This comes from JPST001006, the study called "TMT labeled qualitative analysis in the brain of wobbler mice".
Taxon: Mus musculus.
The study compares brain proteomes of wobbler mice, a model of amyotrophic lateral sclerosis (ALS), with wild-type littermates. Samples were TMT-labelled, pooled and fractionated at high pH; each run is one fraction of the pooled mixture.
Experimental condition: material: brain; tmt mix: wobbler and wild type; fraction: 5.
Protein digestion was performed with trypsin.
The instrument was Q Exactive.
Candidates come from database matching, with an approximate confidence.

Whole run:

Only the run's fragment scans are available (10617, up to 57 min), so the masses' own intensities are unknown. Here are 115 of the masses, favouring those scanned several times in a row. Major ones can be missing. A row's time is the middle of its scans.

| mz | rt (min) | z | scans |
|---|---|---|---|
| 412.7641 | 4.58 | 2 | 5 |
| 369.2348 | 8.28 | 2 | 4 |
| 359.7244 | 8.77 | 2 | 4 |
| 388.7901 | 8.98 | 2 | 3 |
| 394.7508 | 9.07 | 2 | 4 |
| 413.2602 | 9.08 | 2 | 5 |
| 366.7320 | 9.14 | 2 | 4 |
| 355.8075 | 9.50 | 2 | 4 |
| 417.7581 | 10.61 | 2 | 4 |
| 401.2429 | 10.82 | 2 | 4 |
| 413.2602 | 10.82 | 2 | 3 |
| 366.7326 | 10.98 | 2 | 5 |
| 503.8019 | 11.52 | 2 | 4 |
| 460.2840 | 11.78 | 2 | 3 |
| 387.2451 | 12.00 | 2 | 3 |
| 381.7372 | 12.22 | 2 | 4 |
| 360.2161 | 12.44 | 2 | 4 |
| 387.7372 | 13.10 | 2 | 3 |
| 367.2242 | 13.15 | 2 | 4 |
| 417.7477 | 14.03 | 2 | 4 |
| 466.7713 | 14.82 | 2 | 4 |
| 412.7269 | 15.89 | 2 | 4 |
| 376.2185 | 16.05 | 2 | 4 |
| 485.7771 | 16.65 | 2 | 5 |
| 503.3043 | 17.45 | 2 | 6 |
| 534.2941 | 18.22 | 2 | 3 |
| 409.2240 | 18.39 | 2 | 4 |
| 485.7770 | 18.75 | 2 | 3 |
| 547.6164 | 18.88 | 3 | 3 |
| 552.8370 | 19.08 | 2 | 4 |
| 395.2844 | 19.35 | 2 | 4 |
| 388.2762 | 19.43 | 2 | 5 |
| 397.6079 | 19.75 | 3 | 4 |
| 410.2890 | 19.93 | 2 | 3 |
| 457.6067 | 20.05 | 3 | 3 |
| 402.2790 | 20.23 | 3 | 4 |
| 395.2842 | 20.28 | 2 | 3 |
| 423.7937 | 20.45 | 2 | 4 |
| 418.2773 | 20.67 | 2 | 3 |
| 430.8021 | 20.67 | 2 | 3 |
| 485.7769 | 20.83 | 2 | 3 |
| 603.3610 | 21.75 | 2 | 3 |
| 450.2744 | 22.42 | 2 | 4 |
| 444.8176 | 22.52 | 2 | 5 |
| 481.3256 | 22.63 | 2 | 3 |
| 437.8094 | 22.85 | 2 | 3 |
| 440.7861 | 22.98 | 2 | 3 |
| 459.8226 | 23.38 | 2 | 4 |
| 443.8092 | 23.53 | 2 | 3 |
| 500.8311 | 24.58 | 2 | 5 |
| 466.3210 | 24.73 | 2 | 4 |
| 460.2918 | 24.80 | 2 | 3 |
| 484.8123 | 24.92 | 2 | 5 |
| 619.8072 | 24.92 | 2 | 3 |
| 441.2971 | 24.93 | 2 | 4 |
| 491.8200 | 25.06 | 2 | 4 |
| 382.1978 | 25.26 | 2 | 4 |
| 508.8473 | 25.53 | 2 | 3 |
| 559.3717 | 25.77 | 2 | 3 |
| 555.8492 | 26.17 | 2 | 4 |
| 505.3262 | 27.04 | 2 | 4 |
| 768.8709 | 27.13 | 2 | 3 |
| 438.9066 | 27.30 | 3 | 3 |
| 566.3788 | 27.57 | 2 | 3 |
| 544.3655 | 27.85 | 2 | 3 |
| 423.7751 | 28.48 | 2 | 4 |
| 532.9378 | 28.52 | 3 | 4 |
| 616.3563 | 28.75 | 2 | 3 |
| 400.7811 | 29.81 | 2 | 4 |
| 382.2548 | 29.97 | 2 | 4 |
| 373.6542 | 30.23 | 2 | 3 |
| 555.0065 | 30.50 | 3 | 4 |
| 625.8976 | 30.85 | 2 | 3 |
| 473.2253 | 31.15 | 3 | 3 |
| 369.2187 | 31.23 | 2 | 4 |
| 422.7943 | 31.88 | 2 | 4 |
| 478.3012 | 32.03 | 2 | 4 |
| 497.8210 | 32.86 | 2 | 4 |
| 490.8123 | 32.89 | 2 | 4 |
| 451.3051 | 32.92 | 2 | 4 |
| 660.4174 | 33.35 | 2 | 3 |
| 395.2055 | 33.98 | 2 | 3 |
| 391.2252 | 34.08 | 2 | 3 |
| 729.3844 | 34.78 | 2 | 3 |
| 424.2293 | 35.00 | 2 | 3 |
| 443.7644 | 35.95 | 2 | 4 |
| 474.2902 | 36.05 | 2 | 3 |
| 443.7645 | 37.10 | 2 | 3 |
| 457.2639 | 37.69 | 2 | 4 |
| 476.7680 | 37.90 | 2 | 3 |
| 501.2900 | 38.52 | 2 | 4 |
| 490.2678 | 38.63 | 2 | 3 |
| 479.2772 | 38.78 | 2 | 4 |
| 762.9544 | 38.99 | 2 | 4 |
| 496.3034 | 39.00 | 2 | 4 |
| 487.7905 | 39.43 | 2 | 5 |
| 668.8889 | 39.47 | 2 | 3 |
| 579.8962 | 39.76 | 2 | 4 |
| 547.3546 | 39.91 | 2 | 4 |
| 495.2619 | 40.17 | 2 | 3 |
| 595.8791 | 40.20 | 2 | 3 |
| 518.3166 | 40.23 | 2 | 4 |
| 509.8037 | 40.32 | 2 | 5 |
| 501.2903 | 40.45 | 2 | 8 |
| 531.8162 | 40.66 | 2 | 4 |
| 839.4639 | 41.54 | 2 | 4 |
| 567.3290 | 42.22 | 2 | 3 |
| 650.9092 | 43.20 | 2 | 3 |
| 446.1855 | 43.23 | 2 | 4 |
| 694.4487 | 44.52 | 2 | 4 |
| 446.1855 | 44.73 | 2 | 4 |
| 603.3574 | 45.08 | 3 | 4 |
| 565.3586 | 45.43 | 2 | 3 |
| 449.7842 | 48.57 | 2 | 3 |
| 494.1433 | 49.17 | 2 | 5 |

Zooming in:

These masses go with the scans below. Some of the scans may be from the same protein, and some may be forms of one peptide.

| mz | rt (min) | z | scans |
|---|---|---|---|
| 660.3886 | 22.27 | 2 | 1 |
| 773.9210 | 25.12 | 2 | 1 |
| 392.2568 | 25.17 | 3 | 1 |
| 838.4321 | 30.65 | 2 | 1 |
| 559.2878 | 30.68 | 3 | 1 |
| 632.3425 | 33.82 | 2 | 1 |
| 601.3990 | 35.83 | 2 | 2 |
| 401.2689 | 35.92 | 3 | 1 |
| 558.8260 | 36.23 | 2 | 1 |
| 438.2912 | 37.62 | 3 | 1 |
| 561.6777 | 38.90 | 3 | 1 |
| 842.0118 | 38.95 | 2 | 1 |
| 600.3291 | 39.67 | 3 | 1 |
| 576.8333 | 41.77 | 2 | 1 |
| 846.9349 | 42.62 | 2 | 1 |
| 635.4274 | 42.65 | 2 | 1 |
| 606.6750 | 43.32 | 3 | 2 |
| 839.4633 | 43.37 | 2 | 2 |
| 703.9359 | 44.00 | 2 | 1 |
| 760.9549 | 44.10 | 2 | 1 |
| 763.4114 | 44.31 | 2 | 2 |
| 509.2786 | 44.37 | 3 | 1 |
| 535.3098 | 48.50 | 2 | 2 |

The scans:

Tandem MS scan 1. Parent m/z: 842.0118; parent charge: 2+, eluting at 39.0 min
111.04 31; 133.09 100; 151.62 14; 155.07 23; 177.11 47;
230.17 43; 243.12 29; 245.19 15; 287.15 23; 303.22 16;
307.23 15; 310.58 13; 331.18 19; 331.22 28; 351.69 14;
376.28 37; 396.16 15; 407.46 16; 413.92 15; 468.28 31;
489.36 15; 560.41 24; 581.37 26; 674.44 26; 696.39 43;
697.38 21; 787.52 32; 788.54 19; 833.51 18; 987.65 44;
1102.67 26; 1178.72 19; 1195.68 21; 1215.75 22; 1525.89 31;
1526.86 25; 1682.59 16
Peptide call: (tmt)-THIDTVINALK(tmt)
Confidence in the match: very strong
Also possible: n/a
Source protein: AP-2 complex subunit alpha-1 (Ap2a1, P17426)
Labelled peaks: 230.17: whole tag, 303.22: a(1), 331.22: b(1), 376.28: y(1), 468.28: b(2), 489.36: y(2), 560.41: y(3), 581.37: b(3), 674.44: y(4), 696.39: b(4), 787.52: y(5), 833.51: p-NH3(2+), 987.65: y(7), 1102.67: y(8), 1215.75: y(9)

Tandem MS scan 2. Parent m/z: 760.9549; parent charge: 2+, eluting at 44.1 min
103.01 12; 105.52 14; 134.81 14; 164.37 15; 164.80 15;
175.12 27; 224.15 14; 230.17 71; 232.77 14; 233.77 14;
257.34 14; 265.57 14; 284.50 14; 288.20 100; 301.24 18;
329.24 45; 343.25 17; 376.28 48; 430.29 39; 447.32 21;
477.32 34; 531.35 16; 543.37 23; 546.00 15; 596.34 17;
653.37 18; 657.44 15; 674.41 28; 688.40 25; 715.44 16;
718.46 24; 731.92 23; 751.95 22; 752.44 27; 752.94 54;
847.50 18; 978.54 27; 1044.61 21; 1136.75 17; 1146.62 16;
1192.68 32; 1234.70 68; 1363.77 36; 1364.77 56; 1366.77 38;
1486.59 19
Peptide call: (tmt)-VTLMEQLTK(tmt)
Confidence in the match: very strong
Also possible: n/a
Source protein: Glucose 1,6-bisphosphate synthase (Pgm2l1, Q8CAA7)
Labelled peaks: 230.17: whole tag, 301.24: a(1), 329.24: b(1), 376.28: y(1), 430.29: b(2), 477.32: y(2), 543.37: b(3), 674.41: b(4), 718.46: y(4), 751.95: p-H2O(2+), 752.44: p-NH3(2+), 847.50: y(5), 978.54: y(6), 1044.61: b(7), 1192.68: y(8)

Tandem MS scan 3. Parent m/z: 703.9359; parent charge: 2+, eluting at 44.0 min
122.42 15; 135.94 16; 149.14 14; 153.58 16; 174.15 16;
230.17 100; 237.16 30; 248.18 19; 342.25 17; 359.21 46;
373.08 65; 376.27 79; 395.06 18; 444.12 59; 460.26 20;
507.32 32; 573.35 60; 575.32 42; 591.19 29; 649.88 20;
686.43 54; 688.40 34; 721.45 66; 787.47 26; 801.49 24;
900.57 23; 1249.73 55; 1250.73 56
Peptide call: (tmt)-ETLITIMK(tmt)
Confidence in the match: very strong
Also possible: n/a
Source protein: Secretogranin-3 (Scg3, P47867)
Labelled peaks: 230.17: whole tag, 359.21: b(1), 376.27: y(1), 460.26: b(2), 507.32: y(2), 573.35: b(3), 686.43: b(4), 721.45: y(4), 787.47: b(5), 900.57: b(6)

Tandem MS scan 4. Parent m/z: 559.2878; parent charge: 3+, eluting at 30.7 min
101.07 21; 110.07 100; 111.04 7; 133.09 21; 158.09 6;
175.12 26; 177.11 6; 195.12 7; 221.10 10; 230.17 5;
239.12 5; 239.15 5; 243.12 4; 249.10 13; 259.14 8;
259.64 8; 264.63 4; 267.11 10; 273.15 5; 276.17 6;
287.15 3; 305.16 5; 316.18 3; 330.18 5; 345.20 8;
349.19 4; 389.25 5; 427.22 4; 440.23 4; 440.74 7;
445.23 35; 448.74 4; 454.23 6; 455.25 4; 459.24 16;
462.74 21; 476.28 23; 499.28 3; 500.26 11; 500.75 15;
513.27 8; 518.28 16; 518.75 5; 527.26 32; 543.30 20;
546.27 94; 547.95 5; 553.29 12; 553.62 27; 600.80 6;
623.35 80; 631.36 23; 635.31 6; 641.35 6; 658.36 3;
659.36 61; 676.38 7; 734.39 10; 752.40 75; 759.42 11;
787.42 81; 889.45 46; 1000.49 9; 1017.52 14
Peptide call: (tmt)-DNSIQHEFSLTR
Confidence in the match: very strong
Also possible: n/a
Source protein: Thy-1 membrane glycoprotein (Thy1, P01831)
Labelled peaks: 101.07: immonium Q, 110.07: immonium H, 158.09: y(1)-NH3, 175.12: y(1), 230.17: whole tag, 239.12: int HE-CO, 249.10: int HE-H2O, 259.14: y(2)-NH3, 267.11: int HE, 276.17: y(2), 345.20: b(1), 389.25: y(3), 445.23: y(7)(2+), 454.23: b(6)-NH3(2+), 459.24: b(2), 462.74: b(6)(2+), 476.28: y(4), 500.26: y(8)-H2O(2+), 500.75: y(8)-NH3(2+), 518.28: a(3), 518.75: b(7)-NH3(2+), 527.26: b(7)(2+), 546.27: b(3), 553.29: p-H2O(3+), 553.62: p-NH3(3+), 600.80: b(8)(2+), 623.35: y(5), 631.36: a(4), 635.31: b(9)-H2O(2+), 641.35: b(4)-H2O, 659.36: b(4), 734.39: y(6)-H2O, 752.40: y(6), 759.42: a(5), 787.42: b(5), 889.45: y(7), 1000.49: y(8)-NH3, 1017.52: y(8)

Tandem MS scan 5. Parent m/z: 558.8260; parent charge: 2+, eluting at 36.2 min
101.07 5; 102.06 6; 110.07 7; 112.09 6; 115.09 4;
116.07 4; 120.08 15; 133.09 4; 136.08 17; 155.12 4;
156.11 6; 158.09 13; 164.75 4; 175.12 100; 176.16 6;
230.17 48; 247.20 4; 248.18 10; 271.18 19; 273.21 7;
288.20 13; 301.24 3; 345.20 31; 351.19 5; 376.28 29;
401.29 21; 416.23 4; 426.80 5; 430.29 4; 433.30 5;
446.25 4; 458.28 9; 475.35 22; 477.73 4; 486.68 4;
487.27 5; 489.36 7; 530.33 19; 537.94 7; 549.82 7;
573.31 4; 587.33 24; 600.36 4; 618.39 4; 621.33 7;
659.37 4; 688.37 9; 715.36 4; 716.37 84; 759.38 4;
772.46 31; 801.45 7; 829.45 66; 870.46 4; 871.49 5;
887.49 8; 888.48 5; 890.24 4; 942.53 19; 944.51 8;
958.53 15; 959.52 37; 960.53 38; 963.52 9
Peptide call: (tmt)-DIEEIIR
Confidence in the match: very strong
Also possible: n/a
Source protein: Calcium-binding protein 1 (Cabp1, Q9JLK7) (or a close relative)
Labelled peaks: 102.06: immonium E, 112.09: immonium R-NH3, 158.09: y(1)-NH3, 175.12: y(1), 230.17: whole tag, 271.18: y(2)-NH3, 288.20: y(2), 345.20: b(1), 401.29: y(3), 430.29: a(2), 458.28: b(2), 530.33: y(4), 549.82: p-H2O(2+), 587.33: b(3), 659.37: y(5), 688.37: a(4), 716.37: b(4), 772.46: y(6), 829.45: b(5), 942.53: b(6)

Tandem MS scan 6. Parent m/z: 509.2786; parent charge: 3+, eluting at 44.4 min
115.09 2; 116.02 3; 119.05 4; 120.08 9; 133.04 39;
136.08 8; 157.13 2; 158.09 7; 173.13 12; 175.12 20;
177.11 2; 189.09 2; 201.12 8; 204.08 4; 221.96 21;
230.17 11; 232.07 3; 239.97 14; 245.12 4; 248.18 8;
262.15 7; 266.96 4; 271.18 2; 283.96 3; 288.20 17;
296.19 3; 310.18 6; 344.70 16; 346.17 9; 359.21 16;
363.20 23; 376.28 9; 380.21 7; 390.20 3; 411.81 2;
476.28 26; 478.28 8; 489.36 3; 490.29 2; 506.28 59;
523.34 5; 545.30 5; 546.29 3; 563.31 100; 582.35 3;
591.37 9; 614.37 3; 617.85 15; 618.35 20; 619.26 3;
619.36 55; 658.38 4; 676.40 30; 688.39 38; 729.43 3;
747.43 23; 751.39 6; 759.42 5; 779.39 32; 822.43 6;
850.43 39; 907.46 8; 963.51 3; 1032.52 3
Peptide call: (tmt)-EFIC(cam)ALSITSR
Confidence in the match: very strong
Also possible: n/a
Source protein: Visinin-like protein 1 (Vsnl1, P62761)
Labelled peaks: 120.08: immonium F, 133.04: immonium C(cam), 158.09: y(1)-NH3, 173.13: int LS-CO, 175.12: y(1), 189.09: int TS, 201.12: int LS, 204.08: int C(cam)A-CO, 230.17: whole tag, 232.07: int C(cam)A, 245.12: y(2)-NH3, 262.15: y(2), 346.17: y(3)-NH3, 359.21: b(1), 363.20: y(3), 476.28: y(4), 478.28: a(2), 506.28: b(2), 545.30: y(5)-H2O, 546.29: y(5)-NH3, 563.31: y(5), 591.37: a(3), 619.36: b(3), 676.40: y(6), 729.43: y(7)-H2O, 747.43: y(7), 779.39: b(4), 822.43: a(5), 850.43: b(5), 907.46: y(8), 963.51: b(6)

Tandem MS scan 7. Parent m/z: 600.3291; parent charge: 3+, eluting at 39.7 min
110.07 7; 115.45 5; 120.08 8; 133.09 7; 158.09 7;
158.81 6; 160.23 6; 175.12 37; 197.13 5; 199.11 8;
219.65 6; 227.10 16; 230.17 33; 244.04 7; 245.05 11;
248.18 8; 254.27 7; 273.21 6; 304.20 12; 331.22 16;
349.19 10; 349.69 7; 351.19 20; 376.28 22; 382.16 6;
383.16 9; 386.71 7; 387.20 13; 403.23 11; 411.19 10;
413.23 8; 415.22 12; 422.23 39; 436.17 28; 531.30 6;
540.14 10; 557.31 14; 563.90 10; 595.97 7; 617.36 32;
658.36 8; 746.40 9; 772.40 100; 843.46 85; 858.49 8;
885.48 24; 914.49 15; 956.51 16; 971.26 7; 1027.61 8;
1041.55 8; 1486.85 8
Peptide call: (tmt)-TPETGGLAPETLLDR
Confidence in the match: very strong
Also possible: n/a
Source protein: Serine/threonine-protein kinase LMTK3 (Lmtk3, Q5XJV6)
Labelled peaks: 158.09: y(1)-NH3, 175.12: y(1), 199.11: int PE-CO, 227.10: int PE, 230.17: whole tag, 331.22: b(1), 403.23: y(3), 413.23: y(7)-H2O(2+), 422.23: y(7)(2+), 557.31: b(3), 617.36: y(5), 658.36: b(4), 746.40: y(6), 772.40: b(6), 843.46: y(7), 885.48: b(7), 914.49: y(8), 956.51: b(8)

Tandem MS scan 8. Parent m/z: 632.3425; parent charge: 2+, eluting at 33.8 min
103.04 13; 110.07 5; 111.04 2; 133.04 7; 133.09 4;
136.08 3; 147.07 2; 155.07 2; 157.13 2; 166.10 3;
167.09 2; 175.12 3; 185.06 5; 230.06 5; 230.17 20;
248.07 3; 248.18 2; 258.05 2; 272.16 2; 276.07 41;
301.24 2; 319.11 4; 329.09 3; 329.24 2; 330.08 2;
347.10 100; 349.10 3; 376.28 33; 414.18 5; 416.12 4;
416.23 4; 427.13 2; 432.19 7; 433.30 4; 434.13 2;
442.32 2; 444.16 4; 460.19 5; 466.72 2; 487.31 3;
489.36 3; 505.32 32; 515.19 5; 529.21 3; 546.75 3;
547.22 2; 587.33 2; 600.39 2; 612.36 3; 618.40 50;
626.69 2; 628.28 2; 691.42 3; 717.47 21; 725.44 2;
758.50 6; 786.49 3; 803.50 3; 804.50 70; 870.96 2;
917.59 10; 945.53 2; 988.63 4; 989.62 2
Peptide call: C(cam)DAISVLEK(tmt)
Confidence in the match: very strong
Also possible: n/a
Source protein: Cytoplasmic dynein 1 light intermediate chain 1 (Dync1li1, Q8R1Q8)
Labelled peaks: 133.04: a(1), 230.17: whole tag, 248.07: a(2), 258.05: b(2)-H2O, 272.16: int AIS, 276.07: b(2), 319.11: a(3), 329.09: b(3)-H2O, 347.10: b(3), 376.28: y(1), 432.19: a(4), 460.19: b(4), 487.31: y(2)-H2O, 505.32: y(2), 529.21: b(5)-H2O, 547.22: b(5), 600.39: y(3)-H2O, 618.40: y(3), 628.28: b(6)-H2O, 717.47: y(4), 786.49: y(5)-H2O, 804.50: y(5), 917.59: y(6), 988.63: y(7)

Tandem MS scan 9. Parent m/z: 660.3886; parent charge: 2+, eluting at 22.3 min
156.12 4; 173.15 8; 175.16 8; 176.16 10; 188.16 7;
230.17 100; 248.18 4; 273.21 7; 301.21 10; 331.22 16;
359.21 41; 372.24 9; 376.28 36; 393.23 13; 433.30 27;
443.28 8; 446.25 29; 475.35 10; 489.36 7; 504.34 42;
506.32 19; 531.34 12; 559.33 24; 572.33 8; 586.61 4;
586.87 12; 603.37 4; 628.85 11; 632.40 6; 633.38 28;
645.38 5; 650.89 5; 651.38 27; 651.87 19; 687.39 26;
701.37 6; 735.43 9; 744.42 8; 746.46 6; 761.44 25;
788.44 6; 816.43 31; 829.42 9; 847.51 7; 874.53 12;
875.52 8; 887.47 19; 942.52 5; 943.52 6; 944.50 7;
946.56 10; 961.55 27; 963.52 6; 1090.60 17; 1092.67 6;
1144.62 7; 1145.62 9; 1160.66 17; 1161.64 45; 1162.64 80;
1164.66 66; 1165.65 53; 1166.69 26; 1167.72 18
Peptide call: (tmt)-ESLQEAGK(tmt)
Confidence in the match: strong
Also possible: n/a
Source protein: Monocarboxylate transporter 1 (Slc16a1, P53986)
Labelled peaks: 230.17: whole tag, 331.22: a(1), 359.21: b(1), 376.28: y(1), 433.30: y(2), 446.25: b(2), 504.34: y(3), 531.34: a(3), 559.33: b(3), 633.38: y(4), 651.38: p-H2O(2+), 651.87: p-NH3(2+), 687.39: b(4), 744.42: y(5)-NH3, 761.44: y(5), 816.43: b(5), 874.53: y(6), 887.47: b(6), 944.50: b(7), 961.55: y(7)

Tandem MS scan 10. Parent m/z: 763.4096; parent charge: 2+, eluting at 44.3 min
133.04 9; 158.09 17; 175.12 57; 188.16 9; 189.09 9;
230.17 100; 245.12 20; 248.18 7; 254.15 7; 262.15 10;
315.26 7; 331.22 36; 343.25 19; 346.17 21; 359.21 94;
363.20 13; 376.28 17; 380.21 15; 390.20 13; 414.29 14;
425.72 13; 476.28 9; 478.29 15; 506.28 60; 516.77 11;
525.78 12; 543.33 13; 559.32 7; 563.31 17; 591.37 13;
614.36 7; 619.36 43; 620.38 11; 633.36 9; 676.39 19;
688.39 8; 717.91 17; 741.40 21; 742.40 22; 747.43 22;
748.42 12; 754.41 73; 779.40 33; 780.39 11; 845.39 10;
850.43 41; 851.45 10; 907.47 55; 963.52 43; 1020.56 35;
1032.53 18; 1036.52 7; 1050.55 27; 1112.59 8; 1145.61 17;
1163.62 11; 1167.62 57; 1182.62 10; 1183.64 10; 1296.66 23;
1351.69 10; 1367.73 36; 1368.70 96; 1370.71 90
Same neutral mass as scan 6, at another charge and at about the same time. Recurring here: scan 6's y(1), y(2), y(3), y(4), y(5), y(6), y(7) and y(8).
Peptide call: (tmt)-EFIC(cam)ALSITSR
Confidence in the match: very strong
Also possible: n/a
Source protein: Visinin-like protein 1 (Vsnl1, P62761)
Labelled peaks: 133.04: immonium C(cam), 158.09: y(1)-NH3, 175.12: y(1), 189.09: int TS, 230.17: whole tag, 245.12: y(2)-NH3, 262.15: y(2), 331.22: a(1), 346.17: y(3)-NH3, 359.21: b(1), 363.20: y(3), 476.28: y(4), 478.29: a(2), 506.28: b(2), 563.31: y(5), 591.37: a(3), 619.36: b(3), 676.39: y(6), 747.43: y(7), 754.41: p-H2O(2+), 779.40: b(4), 850.43: b(5), 907.47: y(8), 963.52: b(6), 1020.56: y(9), 1032.53: b(7)-H2O, 1050.55: b(7), 1145.61: b(8)-H2O, 1163.62: b(8), 1167.62: y(10)

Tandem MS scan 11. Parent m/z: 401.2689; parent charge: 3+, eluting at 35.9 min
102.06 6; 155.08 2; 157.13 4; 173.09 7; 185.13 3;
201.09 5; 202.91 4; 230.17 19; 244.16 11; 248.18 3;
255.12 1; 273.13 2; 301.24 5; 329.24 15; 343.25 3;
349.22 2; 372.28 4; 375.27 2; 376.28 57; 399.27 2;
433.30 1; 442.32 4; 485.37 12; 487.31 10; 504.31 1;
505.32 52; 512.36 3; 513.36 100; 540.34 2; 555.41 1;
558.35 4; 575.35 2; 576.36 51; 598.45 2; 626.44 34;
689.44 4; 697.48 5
Peptide call: (tmt)-VAILAEK(tmt)
Confidence in the match: strong
Also possible: n/a
Source protein: AP-2 complex subunit alpha-1 (Ap2a1, P17426) (or a close relative)
Labelled peaks: 102.06: immonium E, 157.13: int AI-CO, 173.09: int AE-CO, 185.13: int AI, 201.09: int AE, 230.17: whole tag, 244.16: y(2)-H2O(2+), 301.24: a(1), 329.24: b(1), 372.28: a(2), 376.28: y(1), 485.37: a(3), 487.31: y(2)-H2O, 505.32: y(2), 513.36: b(3), 558.35: y(3)-H2O, 576.36: y(3), 598.45: a(4), 626.44: b(4), 689.44: y(4), 697.48: b(5)

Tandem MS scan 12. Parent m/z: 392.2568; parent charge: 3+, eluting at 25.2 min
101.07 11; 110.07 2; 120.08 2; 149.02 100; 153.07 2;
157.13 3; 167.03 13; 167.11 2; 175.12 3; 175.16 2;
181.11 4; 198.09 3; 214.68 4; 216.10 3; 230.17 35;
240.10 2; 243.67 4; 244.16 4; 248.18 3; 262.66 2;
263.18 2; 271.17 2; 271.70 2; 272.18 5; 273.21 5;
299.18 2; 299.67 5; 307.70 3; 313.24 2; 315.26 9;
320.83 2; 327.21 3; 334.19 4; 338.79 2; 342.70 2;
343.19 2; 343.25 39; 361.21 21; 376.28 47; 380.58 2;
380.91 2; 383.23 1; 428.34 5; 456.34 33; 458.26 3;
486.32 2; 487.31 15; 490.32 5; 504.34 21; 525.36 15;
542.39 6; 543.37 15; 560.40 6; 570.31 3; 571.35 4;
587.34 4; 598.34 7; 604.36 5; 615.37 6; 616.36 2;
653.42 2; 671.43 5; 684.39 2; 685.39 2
Peptide call: no reliable match

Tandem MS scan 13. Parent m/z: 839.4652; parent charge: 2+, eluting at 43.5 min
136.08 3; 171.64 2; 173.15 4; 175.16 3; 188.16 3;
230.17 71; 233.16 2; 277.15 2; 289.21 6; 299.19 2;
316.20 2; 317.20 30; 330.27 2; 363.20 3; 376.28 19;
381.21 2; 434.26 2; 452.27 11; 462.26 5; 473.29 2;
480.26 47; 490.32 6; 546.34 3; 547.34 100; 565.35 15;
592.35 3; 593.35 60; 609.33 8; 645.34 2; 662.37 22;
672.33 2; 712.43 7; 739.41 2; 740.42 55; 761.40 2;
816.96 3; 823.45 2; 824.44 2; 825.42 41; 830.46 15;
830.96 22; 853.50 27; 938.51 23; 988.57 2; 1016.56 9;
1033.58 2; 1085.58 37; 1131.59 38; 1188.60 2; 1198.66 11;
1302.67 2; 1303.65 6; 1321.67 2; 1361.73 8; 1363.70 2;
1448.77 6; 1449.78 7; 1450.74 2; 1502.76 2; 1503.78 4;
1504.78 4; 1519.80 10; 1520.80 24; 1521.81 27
Peptide call: (tmt)-SYIFIYDGNK(tmt)
Confidence in the match: very strong
Also possible: n/a
Source protein: Leukocyte surface antigen CD47 (Cd47, Q61735)
Labelled peaks: 136.08: immonium Y, 230.17: whole tag, 277.15: int YI, 289.21: a(1), 317.20: b(1), 376.28: y(1), 452.27: a(2), 462.26: b(2)-H2O, 473.29: y(2)-NH3, 480.26: b(2), 490.32: y(2), 547.34: y(3), 565.35: a(3), 593.35: b(3), 645.34: y(4)-NH3, 662.37: y(4), 712.43: a(4), 740.42: b(4), 825.42: y(5), 830.46: p-H2O(2+), 830.96: p-NH3(2+), 853.50: b(5), 938.51: y(6), 988.57: a(6), 1016.56: b(6), 1085.58: y(7), 1131.59: b(7), 1188.60: b(8), 1198.66: y(8), 1361.73: y(9)

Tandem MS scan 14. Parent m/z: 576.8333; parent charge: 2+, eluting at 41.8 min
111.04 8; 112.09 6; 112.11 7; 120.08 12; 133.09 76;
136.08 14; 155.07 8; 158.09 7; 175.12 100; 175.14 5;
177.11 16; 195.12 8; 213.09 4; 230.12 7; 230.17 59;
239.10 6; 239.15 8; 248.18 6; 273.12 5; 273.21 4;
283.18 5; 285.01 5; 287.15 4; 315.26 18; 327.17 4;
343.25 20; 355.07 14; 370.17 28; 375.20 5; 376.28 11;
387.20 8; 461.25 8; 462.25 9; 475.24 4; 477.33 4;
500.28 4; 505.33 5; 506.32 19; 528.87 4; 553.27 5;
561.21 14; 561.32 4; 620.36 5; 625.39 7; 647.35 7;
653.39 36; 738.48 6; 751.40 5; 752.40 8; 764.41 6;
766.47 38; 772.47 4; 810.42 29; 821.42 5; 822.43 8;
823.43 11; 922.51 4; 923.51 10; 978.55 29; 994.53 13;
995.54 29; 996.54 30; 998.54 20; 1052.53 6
Peptide call: (tmt)-IYFLPDR
Confidence in the match: very strong
Also possible: n/a
Source protein: Regulating synaptic membrane exocytosis protein 2 (Rims2, Q9EQZ7)
Labelled peaks: 112.09: immonium R-NH3, 120.08: immonium F, 136.08: immonium Y, 158.09: y(1)-NH3, 175.12: y(1), 213.09: int PD, 230.17: whole tag, 273.12: y(2)-NH3, 315.26: a(1), 343.25: b(1), 370.17: y(3)-NH3, 387.20: y(3), 500.28: y(4), 506.32: b(2), 625.39: a(3), 647.35: y(5), 653.39: b(3), 738.48: a(4), 766.47: b(4), 810.42: y(6), 978.55: b(6)

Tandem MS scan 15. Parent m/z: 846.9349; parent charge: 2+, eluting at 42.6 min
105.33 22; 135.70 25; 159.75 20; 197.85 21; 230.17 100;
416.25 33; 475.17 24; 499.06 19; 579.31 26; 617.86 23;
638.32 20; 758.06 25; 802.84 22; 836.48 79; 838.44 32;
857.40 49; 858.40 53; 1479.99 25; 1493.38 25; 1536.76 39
Peptide call: (tmt)-WDPEPNC(cam)TSK(tmt) as its M+1 isotope
Confidence in the match: weak
Also possible: n/a
Source protein: Complement factor H (Cfh, P06909), if the peptide is right
Labelled peaks: 230.17: whole tag, 416.25: b(1), 838.44: y(5)

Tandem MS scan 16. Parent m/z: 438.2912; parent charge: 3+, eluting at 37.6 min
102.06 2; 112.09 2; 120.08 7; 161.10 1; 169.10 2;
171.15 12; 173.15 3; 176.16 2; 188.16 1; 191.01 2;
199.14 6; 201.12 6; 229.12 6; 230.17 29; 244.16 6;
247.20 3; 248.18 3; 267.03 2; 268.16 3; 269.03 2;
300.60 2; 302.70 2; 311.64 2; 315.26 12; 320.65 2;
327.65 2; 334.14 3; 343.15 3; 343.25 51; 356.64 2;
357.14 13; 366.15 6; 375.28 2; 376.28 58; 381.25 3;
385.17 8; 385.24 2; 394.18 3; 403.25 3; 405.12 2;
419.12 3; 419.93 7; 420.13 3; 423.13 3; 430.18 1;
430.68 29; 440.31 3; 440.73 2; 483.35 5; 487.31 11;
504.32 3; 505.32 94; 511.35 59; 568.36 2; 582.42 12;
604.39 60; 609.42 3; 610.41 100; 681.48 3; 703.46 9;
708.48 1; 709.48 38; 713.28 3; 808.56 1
Peptide call: (tmt)-IPAVVVEK(tmt)
Confidence in the match: very strong
Also possible: n/a
Source protein: Cytoplasmic dynein 1 light intermediate chain 1 (Dync1li1, Q8R1Q8)
Labelled peaks: 102.06: immonium E, 169.10: int PA, 171.15: int VV-CO, 199.14: int VV, 201.12: int VE-CO, 229.12: int VE, 230.17: whole tag, 244.16: y(2)-H2O(2+), 268.16: int PAV, 302.70: y(3)(2+), 315.26: a(1), 343.25: b(1), 376.28: y(1), 440.31: b(2), 483.35: a(3), 487.31: y(2)-H2O, 505.32: y(2), 511.35: b(3), 582.42: a(4), 604.39: y(3), 610.41: b(4), 681.48: a(5), 703.46: y(4), 709.48: b(5), 808.56: b(6)

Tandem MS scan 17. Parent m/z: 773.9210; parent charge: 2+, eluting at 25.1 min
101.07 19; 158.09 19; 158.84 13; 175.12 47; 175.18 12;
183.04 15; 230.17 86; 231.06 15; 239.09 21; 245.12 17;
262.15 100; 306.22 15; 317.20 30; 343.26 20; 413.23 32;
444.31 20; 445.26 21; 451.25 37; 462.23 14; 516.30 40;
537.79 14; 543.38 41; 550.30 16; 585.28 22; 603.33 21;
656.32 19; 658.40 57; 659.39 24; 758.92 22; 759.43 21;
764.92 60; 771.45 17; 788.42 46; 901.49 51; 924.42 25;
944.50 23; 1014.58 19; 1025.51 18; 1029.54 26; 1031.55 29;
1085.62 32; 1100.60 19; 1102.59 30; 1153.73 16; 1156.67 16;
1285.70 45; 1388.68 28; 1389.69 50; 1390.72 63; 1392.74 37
Peptide call: (tmt)-SQASGQLLAAESR
Confidence in the match: very strong
Also possible: n/a
Source protein: Hamartin (Tsc1, Q9EP53)
Labelled peaks: 101.07: immonium Q, 158.09: y(1)-NH3, 175.12: y(1), 230.17: whole tag, 245.12: y(2)-NH3, 262.15: y(2), 317.20: b(1), 445.26: b(2), 462.23: y(4), 516.30: b(3), 603.33: b(4), 759.43: y(7), 764.92: p-H2O(2+), 788.42: b(6), 901.49: b(7), 944.50: y(9), 1014.58: b(8), 1031.55: y(10), 1085.62: b(9), 1102.59: y(11), 1156.67: b(10), 1285.70: b(11)

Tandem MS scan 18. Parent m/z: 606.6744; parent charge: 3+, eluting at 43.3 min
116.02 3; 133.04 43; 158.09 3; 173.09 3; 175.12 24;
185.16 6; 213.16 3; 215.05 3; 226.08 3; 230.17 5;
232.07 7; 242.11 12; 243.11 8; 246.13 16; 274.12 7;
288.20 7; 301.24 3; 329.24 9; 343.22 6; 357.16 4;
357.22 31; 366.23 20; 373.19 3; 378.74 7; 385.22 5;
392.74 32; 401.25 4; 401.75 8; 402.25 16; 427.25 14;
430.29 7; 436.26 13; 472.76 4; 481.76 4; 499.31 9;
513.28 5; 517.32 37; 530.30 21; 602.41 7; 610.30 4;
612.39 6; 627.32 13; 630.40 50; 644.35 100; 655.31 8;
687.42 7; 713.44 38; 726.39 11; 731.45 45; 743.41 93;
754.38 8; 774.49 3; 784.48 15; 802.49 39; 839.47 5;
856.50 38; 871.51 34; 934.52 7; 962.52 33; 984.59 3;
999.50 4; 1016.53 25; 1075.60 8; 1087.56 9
Peptide call: (tmt)-VTSLTAC(cam)LVNQNLR
Confidence in the match: very strong
Also possible: n/a
Source protein: Thy-1 membrane glycoprotein (Thy1, P01831)
Labelled peaks: 133.04: immonium C(cam), 158.09: y(1)-NH3, 173.09: int TA, 175.12: y(1), 185.16: int LV-CO, 213.16: int LV, 230.17: whole tag, 232.07: int AC(cam), 243.11: int NQ, 246.13: int C(cam)L-CO, 274.12: int C(cam)L, 288.20: y(2), 301.24: a(1), 329.24: b(1), 373.19: int C(cam)LV, 385.22: y(3)-NH3, 402.25: y(3), 430.29: b(2), 499.31: b(3)-H2O, 513.28: y(4)-NH3, 517.32: b(3), 530.30: y(4), 602.41: a(4), 612.39: b(4)-H2O, 627.32: y(5)-NH3, 630.40: b(4), 644.35: y(5), 713.44: b(5)-H2O, 726.39: y(6)-NH3, 731.45: b(5), 743.41: y(6), 774.49: a(6), 784.48: b(6)-H2O, 802.49: b(6), 839.47: y(7)-NH3, 856.50: y(7), 934.52: a(7), 962.52: b(7), 999.50: y(8)-NH3, 1016.53: y(8), 1075.60: b(8), 1087.56: y(9)

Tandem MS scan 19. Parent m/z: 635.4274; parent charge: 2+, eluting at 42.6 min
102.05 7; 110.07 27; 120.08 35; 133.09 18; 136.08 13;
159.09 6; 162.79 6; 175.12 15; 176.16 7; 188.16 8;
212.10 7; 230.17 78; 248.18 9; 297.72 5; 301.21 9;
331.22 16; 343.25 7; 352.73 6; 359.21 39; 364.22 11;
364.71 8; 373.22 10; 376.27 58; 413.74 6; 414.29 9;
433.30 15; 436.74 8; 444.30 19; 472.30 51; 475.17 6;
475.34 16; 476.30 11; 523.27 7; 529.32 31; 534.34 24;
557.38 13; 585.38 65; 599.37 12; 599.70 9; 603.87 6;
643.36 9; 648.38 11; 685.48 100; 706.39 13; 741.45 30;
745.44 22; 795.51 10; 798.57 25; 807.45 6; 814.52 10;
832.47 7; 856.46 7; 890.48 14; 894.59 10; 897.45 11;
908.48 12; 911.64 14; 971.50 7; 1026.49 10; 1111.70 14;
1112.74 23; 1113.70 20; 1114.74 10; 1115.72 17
Peptide call: (tmt)-EILPLVK(tmt)
Confidence in the match: strong
Also possible: n/a
Source protein: Serine/threonine-protein phosphatase 4 regulatory subunit 4 (Ppp4r4, Q8C0Y0)
Labelled peaks: 102.05: immonium E, 230.17: whole tag, 331.22: a(1), 359.21: b(1), 376.27: y(1), 444.30: a(2), 472.30: b(2), 475.34: y(2), 557.38: a(3), 585.38: b(3), 685.48: y(4), 795.51: b(5), 798.57: y(5), 894.59: b(6), 911.64: y(6)

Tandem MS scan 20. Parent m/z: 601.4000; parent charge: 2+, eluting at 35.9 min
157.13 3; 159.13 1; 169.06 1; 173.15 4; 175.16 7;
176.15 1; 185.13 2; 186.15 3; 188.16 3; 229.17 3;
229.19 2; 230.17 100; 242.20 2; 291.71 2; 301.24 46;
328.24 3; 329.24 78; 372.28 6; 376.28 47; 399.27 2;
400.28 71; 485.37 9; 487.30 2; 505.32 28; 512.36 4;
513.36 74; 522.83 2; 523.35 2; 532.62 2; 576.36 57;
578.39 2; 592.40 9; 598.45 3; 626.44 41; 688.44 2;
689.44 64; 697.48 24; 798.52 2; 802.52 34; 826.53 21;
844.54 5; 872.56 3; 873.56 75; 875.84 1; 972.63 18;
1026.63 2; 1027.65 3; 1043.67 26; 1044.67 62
Same neutral mass as scan 11, at another charge and at about the same time. Shared peaks include scan 11's b(1), b(3), b(4), b(5), y(1), y(2), y(3) and y(4).
Peptide call: (tmt)-VAILAEK(tmt)
Confidence in the match: very strong
Also possible: n/a
Source protein: AP-2 complex subunit alpha-1 (Ap2a1, P17426) (or a close relative)
Labelled peaks: 157.13: int AI-CO, 185.13: int AI, 230.17: whole tag, 301.24: a(1), 329.24: b(1), 372.28: a(2), 376.28: y(1), 400.28: b(2), 485.37: a(3), 505.32: y(2), 513.36: b(3), 576.36: y(3), 592.40: p-H2O(2+), 598.45: a(4), 626.44: b(4), 689.44: y(4), 697.48: b(5), 798.52: a(6), 802.52: y(5), 826.53: b(6), 873.56: y(6)

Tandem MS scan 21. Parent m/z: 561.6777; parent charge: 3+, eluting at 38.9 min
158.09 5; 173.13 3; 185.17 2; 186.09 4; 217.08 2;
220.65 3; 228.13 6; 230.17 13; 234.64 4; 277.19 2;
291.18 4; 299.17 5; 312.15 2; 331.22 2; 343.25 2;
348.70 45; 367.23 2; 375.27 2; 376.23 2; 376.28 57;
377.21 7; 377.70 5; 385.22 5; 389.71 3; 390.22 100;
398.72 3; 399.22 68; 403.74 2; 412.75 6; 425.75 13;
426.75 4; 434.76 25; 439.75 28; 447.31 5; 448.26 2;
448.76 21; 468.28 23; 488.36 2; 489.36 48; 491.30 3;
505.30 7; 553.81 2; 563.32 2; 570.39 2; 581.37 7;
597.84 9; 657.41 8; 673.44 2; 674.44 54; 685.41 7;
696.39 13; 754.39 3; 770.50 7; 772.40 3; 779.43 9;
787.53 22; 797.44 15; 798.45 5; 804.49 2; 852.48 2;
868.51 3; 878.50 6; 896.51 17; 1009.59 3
Same neutral mass as scan 1, in a different charge state and at about the same time. The peaks in common include that scan's b(1), b(2), b(3), b(4), y(1), y(2), y(4) and y(5).
Peptide call: (tmt)-THIDTVINALK(tmt)
Confidence in the match: very strong
Also possible: n/a
Source protein: AP-2 complex subunit alpha-1 (Ap2a1, P17426)
Labelled peaks: 158.09: int NA-CO, 186.09: int NA, 217.08: int DT, 228.13: int IN, 230.17: whole tag, 234.64: b(2)(2+), 291.18: b(3)(2+), 299.17: int INA, 331.22: b(1), 348.70: b(4)(2+), 376.28: y(1), 390.22: b(5)-H2O(2+), 399.22: b(5)(2+), 439.75: b(6)-H2O(2+), 448.76: b(6)(2+), 468.28: b(2), 489.36: y(2), 505.30: b(7)(2+), 553.81: b(8)-NH3(2+), 581.37: b(3), 597.84: b(9)(2+), 657.41: y(4)-NH3, 674.44: y(4), 696.39: b(4), 770.50: y(5)-NH3, 779.43: b(5)-H2O, 787.53: y(5), 797.44: b(5), 868.51: a(6), 878.50: b(6)-H2O, 896.51: b(6), 1009.59: b(7)

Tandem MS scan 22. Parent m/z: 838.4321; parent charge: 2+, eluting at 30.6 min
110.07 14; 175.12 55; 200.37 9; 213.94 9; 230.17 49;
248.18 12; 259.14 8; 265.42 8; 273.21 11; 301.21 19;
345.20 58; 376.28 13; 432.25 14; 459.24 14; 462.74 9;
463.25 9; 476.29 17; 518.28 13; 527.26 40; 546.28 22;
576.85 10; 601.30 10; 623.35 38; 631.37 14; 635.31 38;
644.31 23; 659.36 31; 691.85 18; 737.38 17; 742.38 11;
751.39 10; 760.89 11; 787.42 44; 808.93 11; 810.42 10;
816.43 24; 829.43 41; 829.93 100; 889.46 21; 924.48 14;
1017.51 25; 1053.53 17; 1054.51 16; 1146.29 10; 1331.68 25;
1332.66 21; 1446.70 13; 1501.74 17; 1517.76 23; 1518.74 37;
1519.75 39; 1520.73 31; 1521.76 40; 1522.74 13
The same neutral mass as scan 4, at another charge and at about the same time. The peaks in common include that scan's b(5), b(6)(2+), b(7)(2+), y(1), y(4), y(5), y(7) and y(8).
Peptide call: (tmt)-DNSIQHEFSLTR
Confidence in the match: very strong
Also possible: n/a
Source protein: Thy-1 membrane glycoprotein (Thy1, P01831)
Labelled peaks: 110.07: immonium H, 175.12: y(1), 230.17: whole tag, 259.14: y(2)-NH3, 345.20: b(1), 459.24: b(2), 462.74: b(6)(2+), 476.29: y(4), 518.28: a(3), 527.26: b(7)(2+), 546.28: b(3), 623.35: y(5), 631.37: a(4), 635.31: b(9)-H2O(2+), 644.31: b(9)(2+), 659.36: b(4), 691.85: b(10)-H2O(2+), 742.38: b(11)-H2O(2+), 787.42: b(5), 829.43: p-H2O(2+), 829.93: p-NH3(2+), 889.46: y(7), 924.48: b(6), 1017.51: y(8), 1053.53: b(7), 1331.68: y(11), 1501.74: b(11)

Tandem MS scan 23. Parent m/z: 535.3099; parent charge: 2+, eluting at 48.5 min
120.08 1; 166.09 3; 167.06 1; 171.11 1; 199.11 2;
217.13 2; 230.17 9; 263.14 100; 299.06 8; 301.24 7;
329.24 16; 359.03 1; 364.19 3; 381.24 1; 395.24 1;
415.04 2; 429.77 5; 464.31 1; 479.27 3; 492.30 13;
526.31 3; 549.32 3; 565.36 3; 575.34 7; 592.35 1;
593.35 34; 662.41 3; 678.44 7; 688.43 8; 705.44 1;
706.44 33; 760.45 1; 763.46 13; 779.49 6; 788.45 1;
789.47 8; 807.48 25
Peptide call: (tmt)-VYTLTPF
Confidence in the match: very strong
Also possible: n/a
Source protein: Beta-arrestin-1 (Arrb1, Q8BWG8)
Labelled peaks: 120.08: immonium F, 166.09: y(1), 171.11: int TP-CO, 199.11: int TP, 230.17: whole tag, 263.14: y(2), 301.24: a(1), 329.24: b(1), 364.19: y(3), 464.31: a(2), 492.30: b(2), 526.31: p-H2O(2+), 565.36: a(3), 575.34: b(3)-H2O, 593.35: b(3), 678.44: a(4), 688.43: b(4)-H2O, 706.44: b(4), 779.49: a(5), 789.47: b(5)-H2O, 807.48: b(5)

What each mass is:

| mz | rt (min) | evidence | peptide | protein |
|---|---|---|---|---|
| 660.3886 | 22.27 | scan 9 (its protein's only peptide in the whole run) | (tmt)-ESLQEAGK(tmt) | Slc16a1 (rests on one peptide) |
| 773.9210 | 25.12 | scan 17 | (tmt)-SQASGQLLAAESR | Tsc1 |
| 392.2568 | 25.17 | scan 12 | not assigned | - |
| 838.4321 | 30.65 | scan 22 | (tmt)-DNSIQHEFSLTR | Thy1 |
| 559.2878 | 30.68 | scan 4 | (tmt)-DNSIQHEFSLTR | Thy1 |
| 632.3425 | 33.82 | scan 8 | C(cam)DAISVLEK(tmt) | Dync1li1 |
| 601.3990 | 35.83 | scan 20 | (tmt)-VAILAEK(tmt) | Ap2a1 (or a close relative) |
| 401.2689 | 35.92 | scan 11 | (tmt)-VAILAEK(tmt) | Ap2a1 (or a close relative) |
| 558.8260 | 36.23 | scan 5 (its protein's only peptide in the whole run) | (tmt)-DIEEIIR | Cabp1 (or a close relative) (rests on one peptide) |
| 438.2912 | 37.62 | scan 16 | (tmt)-IPAVVVEK(tmt) | Dync1li1 |
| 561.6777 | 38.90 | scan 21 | (tmt)-THIDTVINALK(tmt) | Ap2a1 |
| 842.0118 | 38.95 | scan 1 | (tmt)-THIDTVINALK(tmt) | Ap2a1 |
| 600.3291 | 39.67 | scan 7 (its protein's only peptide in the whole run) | (tmt)-TPETGGLAPETLLDR | Lmtk3 (rests on one peptide) |
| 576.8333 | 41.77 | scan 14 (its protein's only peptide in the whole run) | (tmt)-IYFLPDR | Rims2 (rests on one peptide) |
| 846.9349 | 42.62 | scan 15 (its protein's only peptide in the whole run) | (tmt)-WDPEPNC(cam)TSK(tmt) as its M+1 isotope (only a guess) | Cfh, if the peptide is right (rests on one peptide) |
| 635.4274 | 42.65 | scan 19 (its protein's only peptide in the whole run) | (tmt)-EILPLVK(tmt) | Ppp4r4 (rests on one peptide) |
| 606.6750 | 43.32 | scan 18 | (tmt)-VTSLTAC(cam)LVNQNLR | Thy1 |
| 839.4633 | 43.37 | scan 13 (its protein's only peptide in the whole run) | (tmt)-SYIFIYDGNK(tmt) | Cd47 (rests on one peptide) |
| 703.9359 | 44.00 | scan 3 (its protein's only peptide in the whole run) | (tmt)-ETLITIMK(tmt) | Scg3 (rests on one peptide) |
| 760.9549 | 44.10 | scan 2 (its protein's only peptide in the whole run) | (tmt)-VTLMEQLTK(tmt) | Pgm2l1 (rests on one peptide) |
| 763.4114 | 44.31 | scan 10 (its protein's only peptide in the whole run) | (tmt)-EFIC(cam)ALSITSR | Vsnl1 (rests on one peptide) |
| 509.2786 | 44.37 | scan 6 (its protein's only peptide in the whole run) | (tmt)-EFIC(cam)ALSITSR | Vsnl1 (rests on one peptide) |
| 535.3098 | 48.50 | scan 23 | (tmt)-VYTLTPF | Arrb1 |

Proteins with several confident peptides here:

- Scans 1, 11, 20 and 21: 2 peptides of AP-2 complex subunit alpha-1 (Ap2a1, P17426). These scans cover residues 368-378 and 428-434 of its 977 residues. 1 of the peptides could also come from a close relative.
- Scans 4, 18 and 22: 2 peptides of Thy-1 membrane glycoprotein (Thy1, P01831). These scans cover residues 22-35 and 46-57 of its 162 residues.
- Scans 8 and 16: 2 peptides of Cytoplasmic dynein 1 light intermediate chain 1 (Dync1li1, Q8R1Q8). These scans cover residues 247-255 and 311-318 of its 523 residues.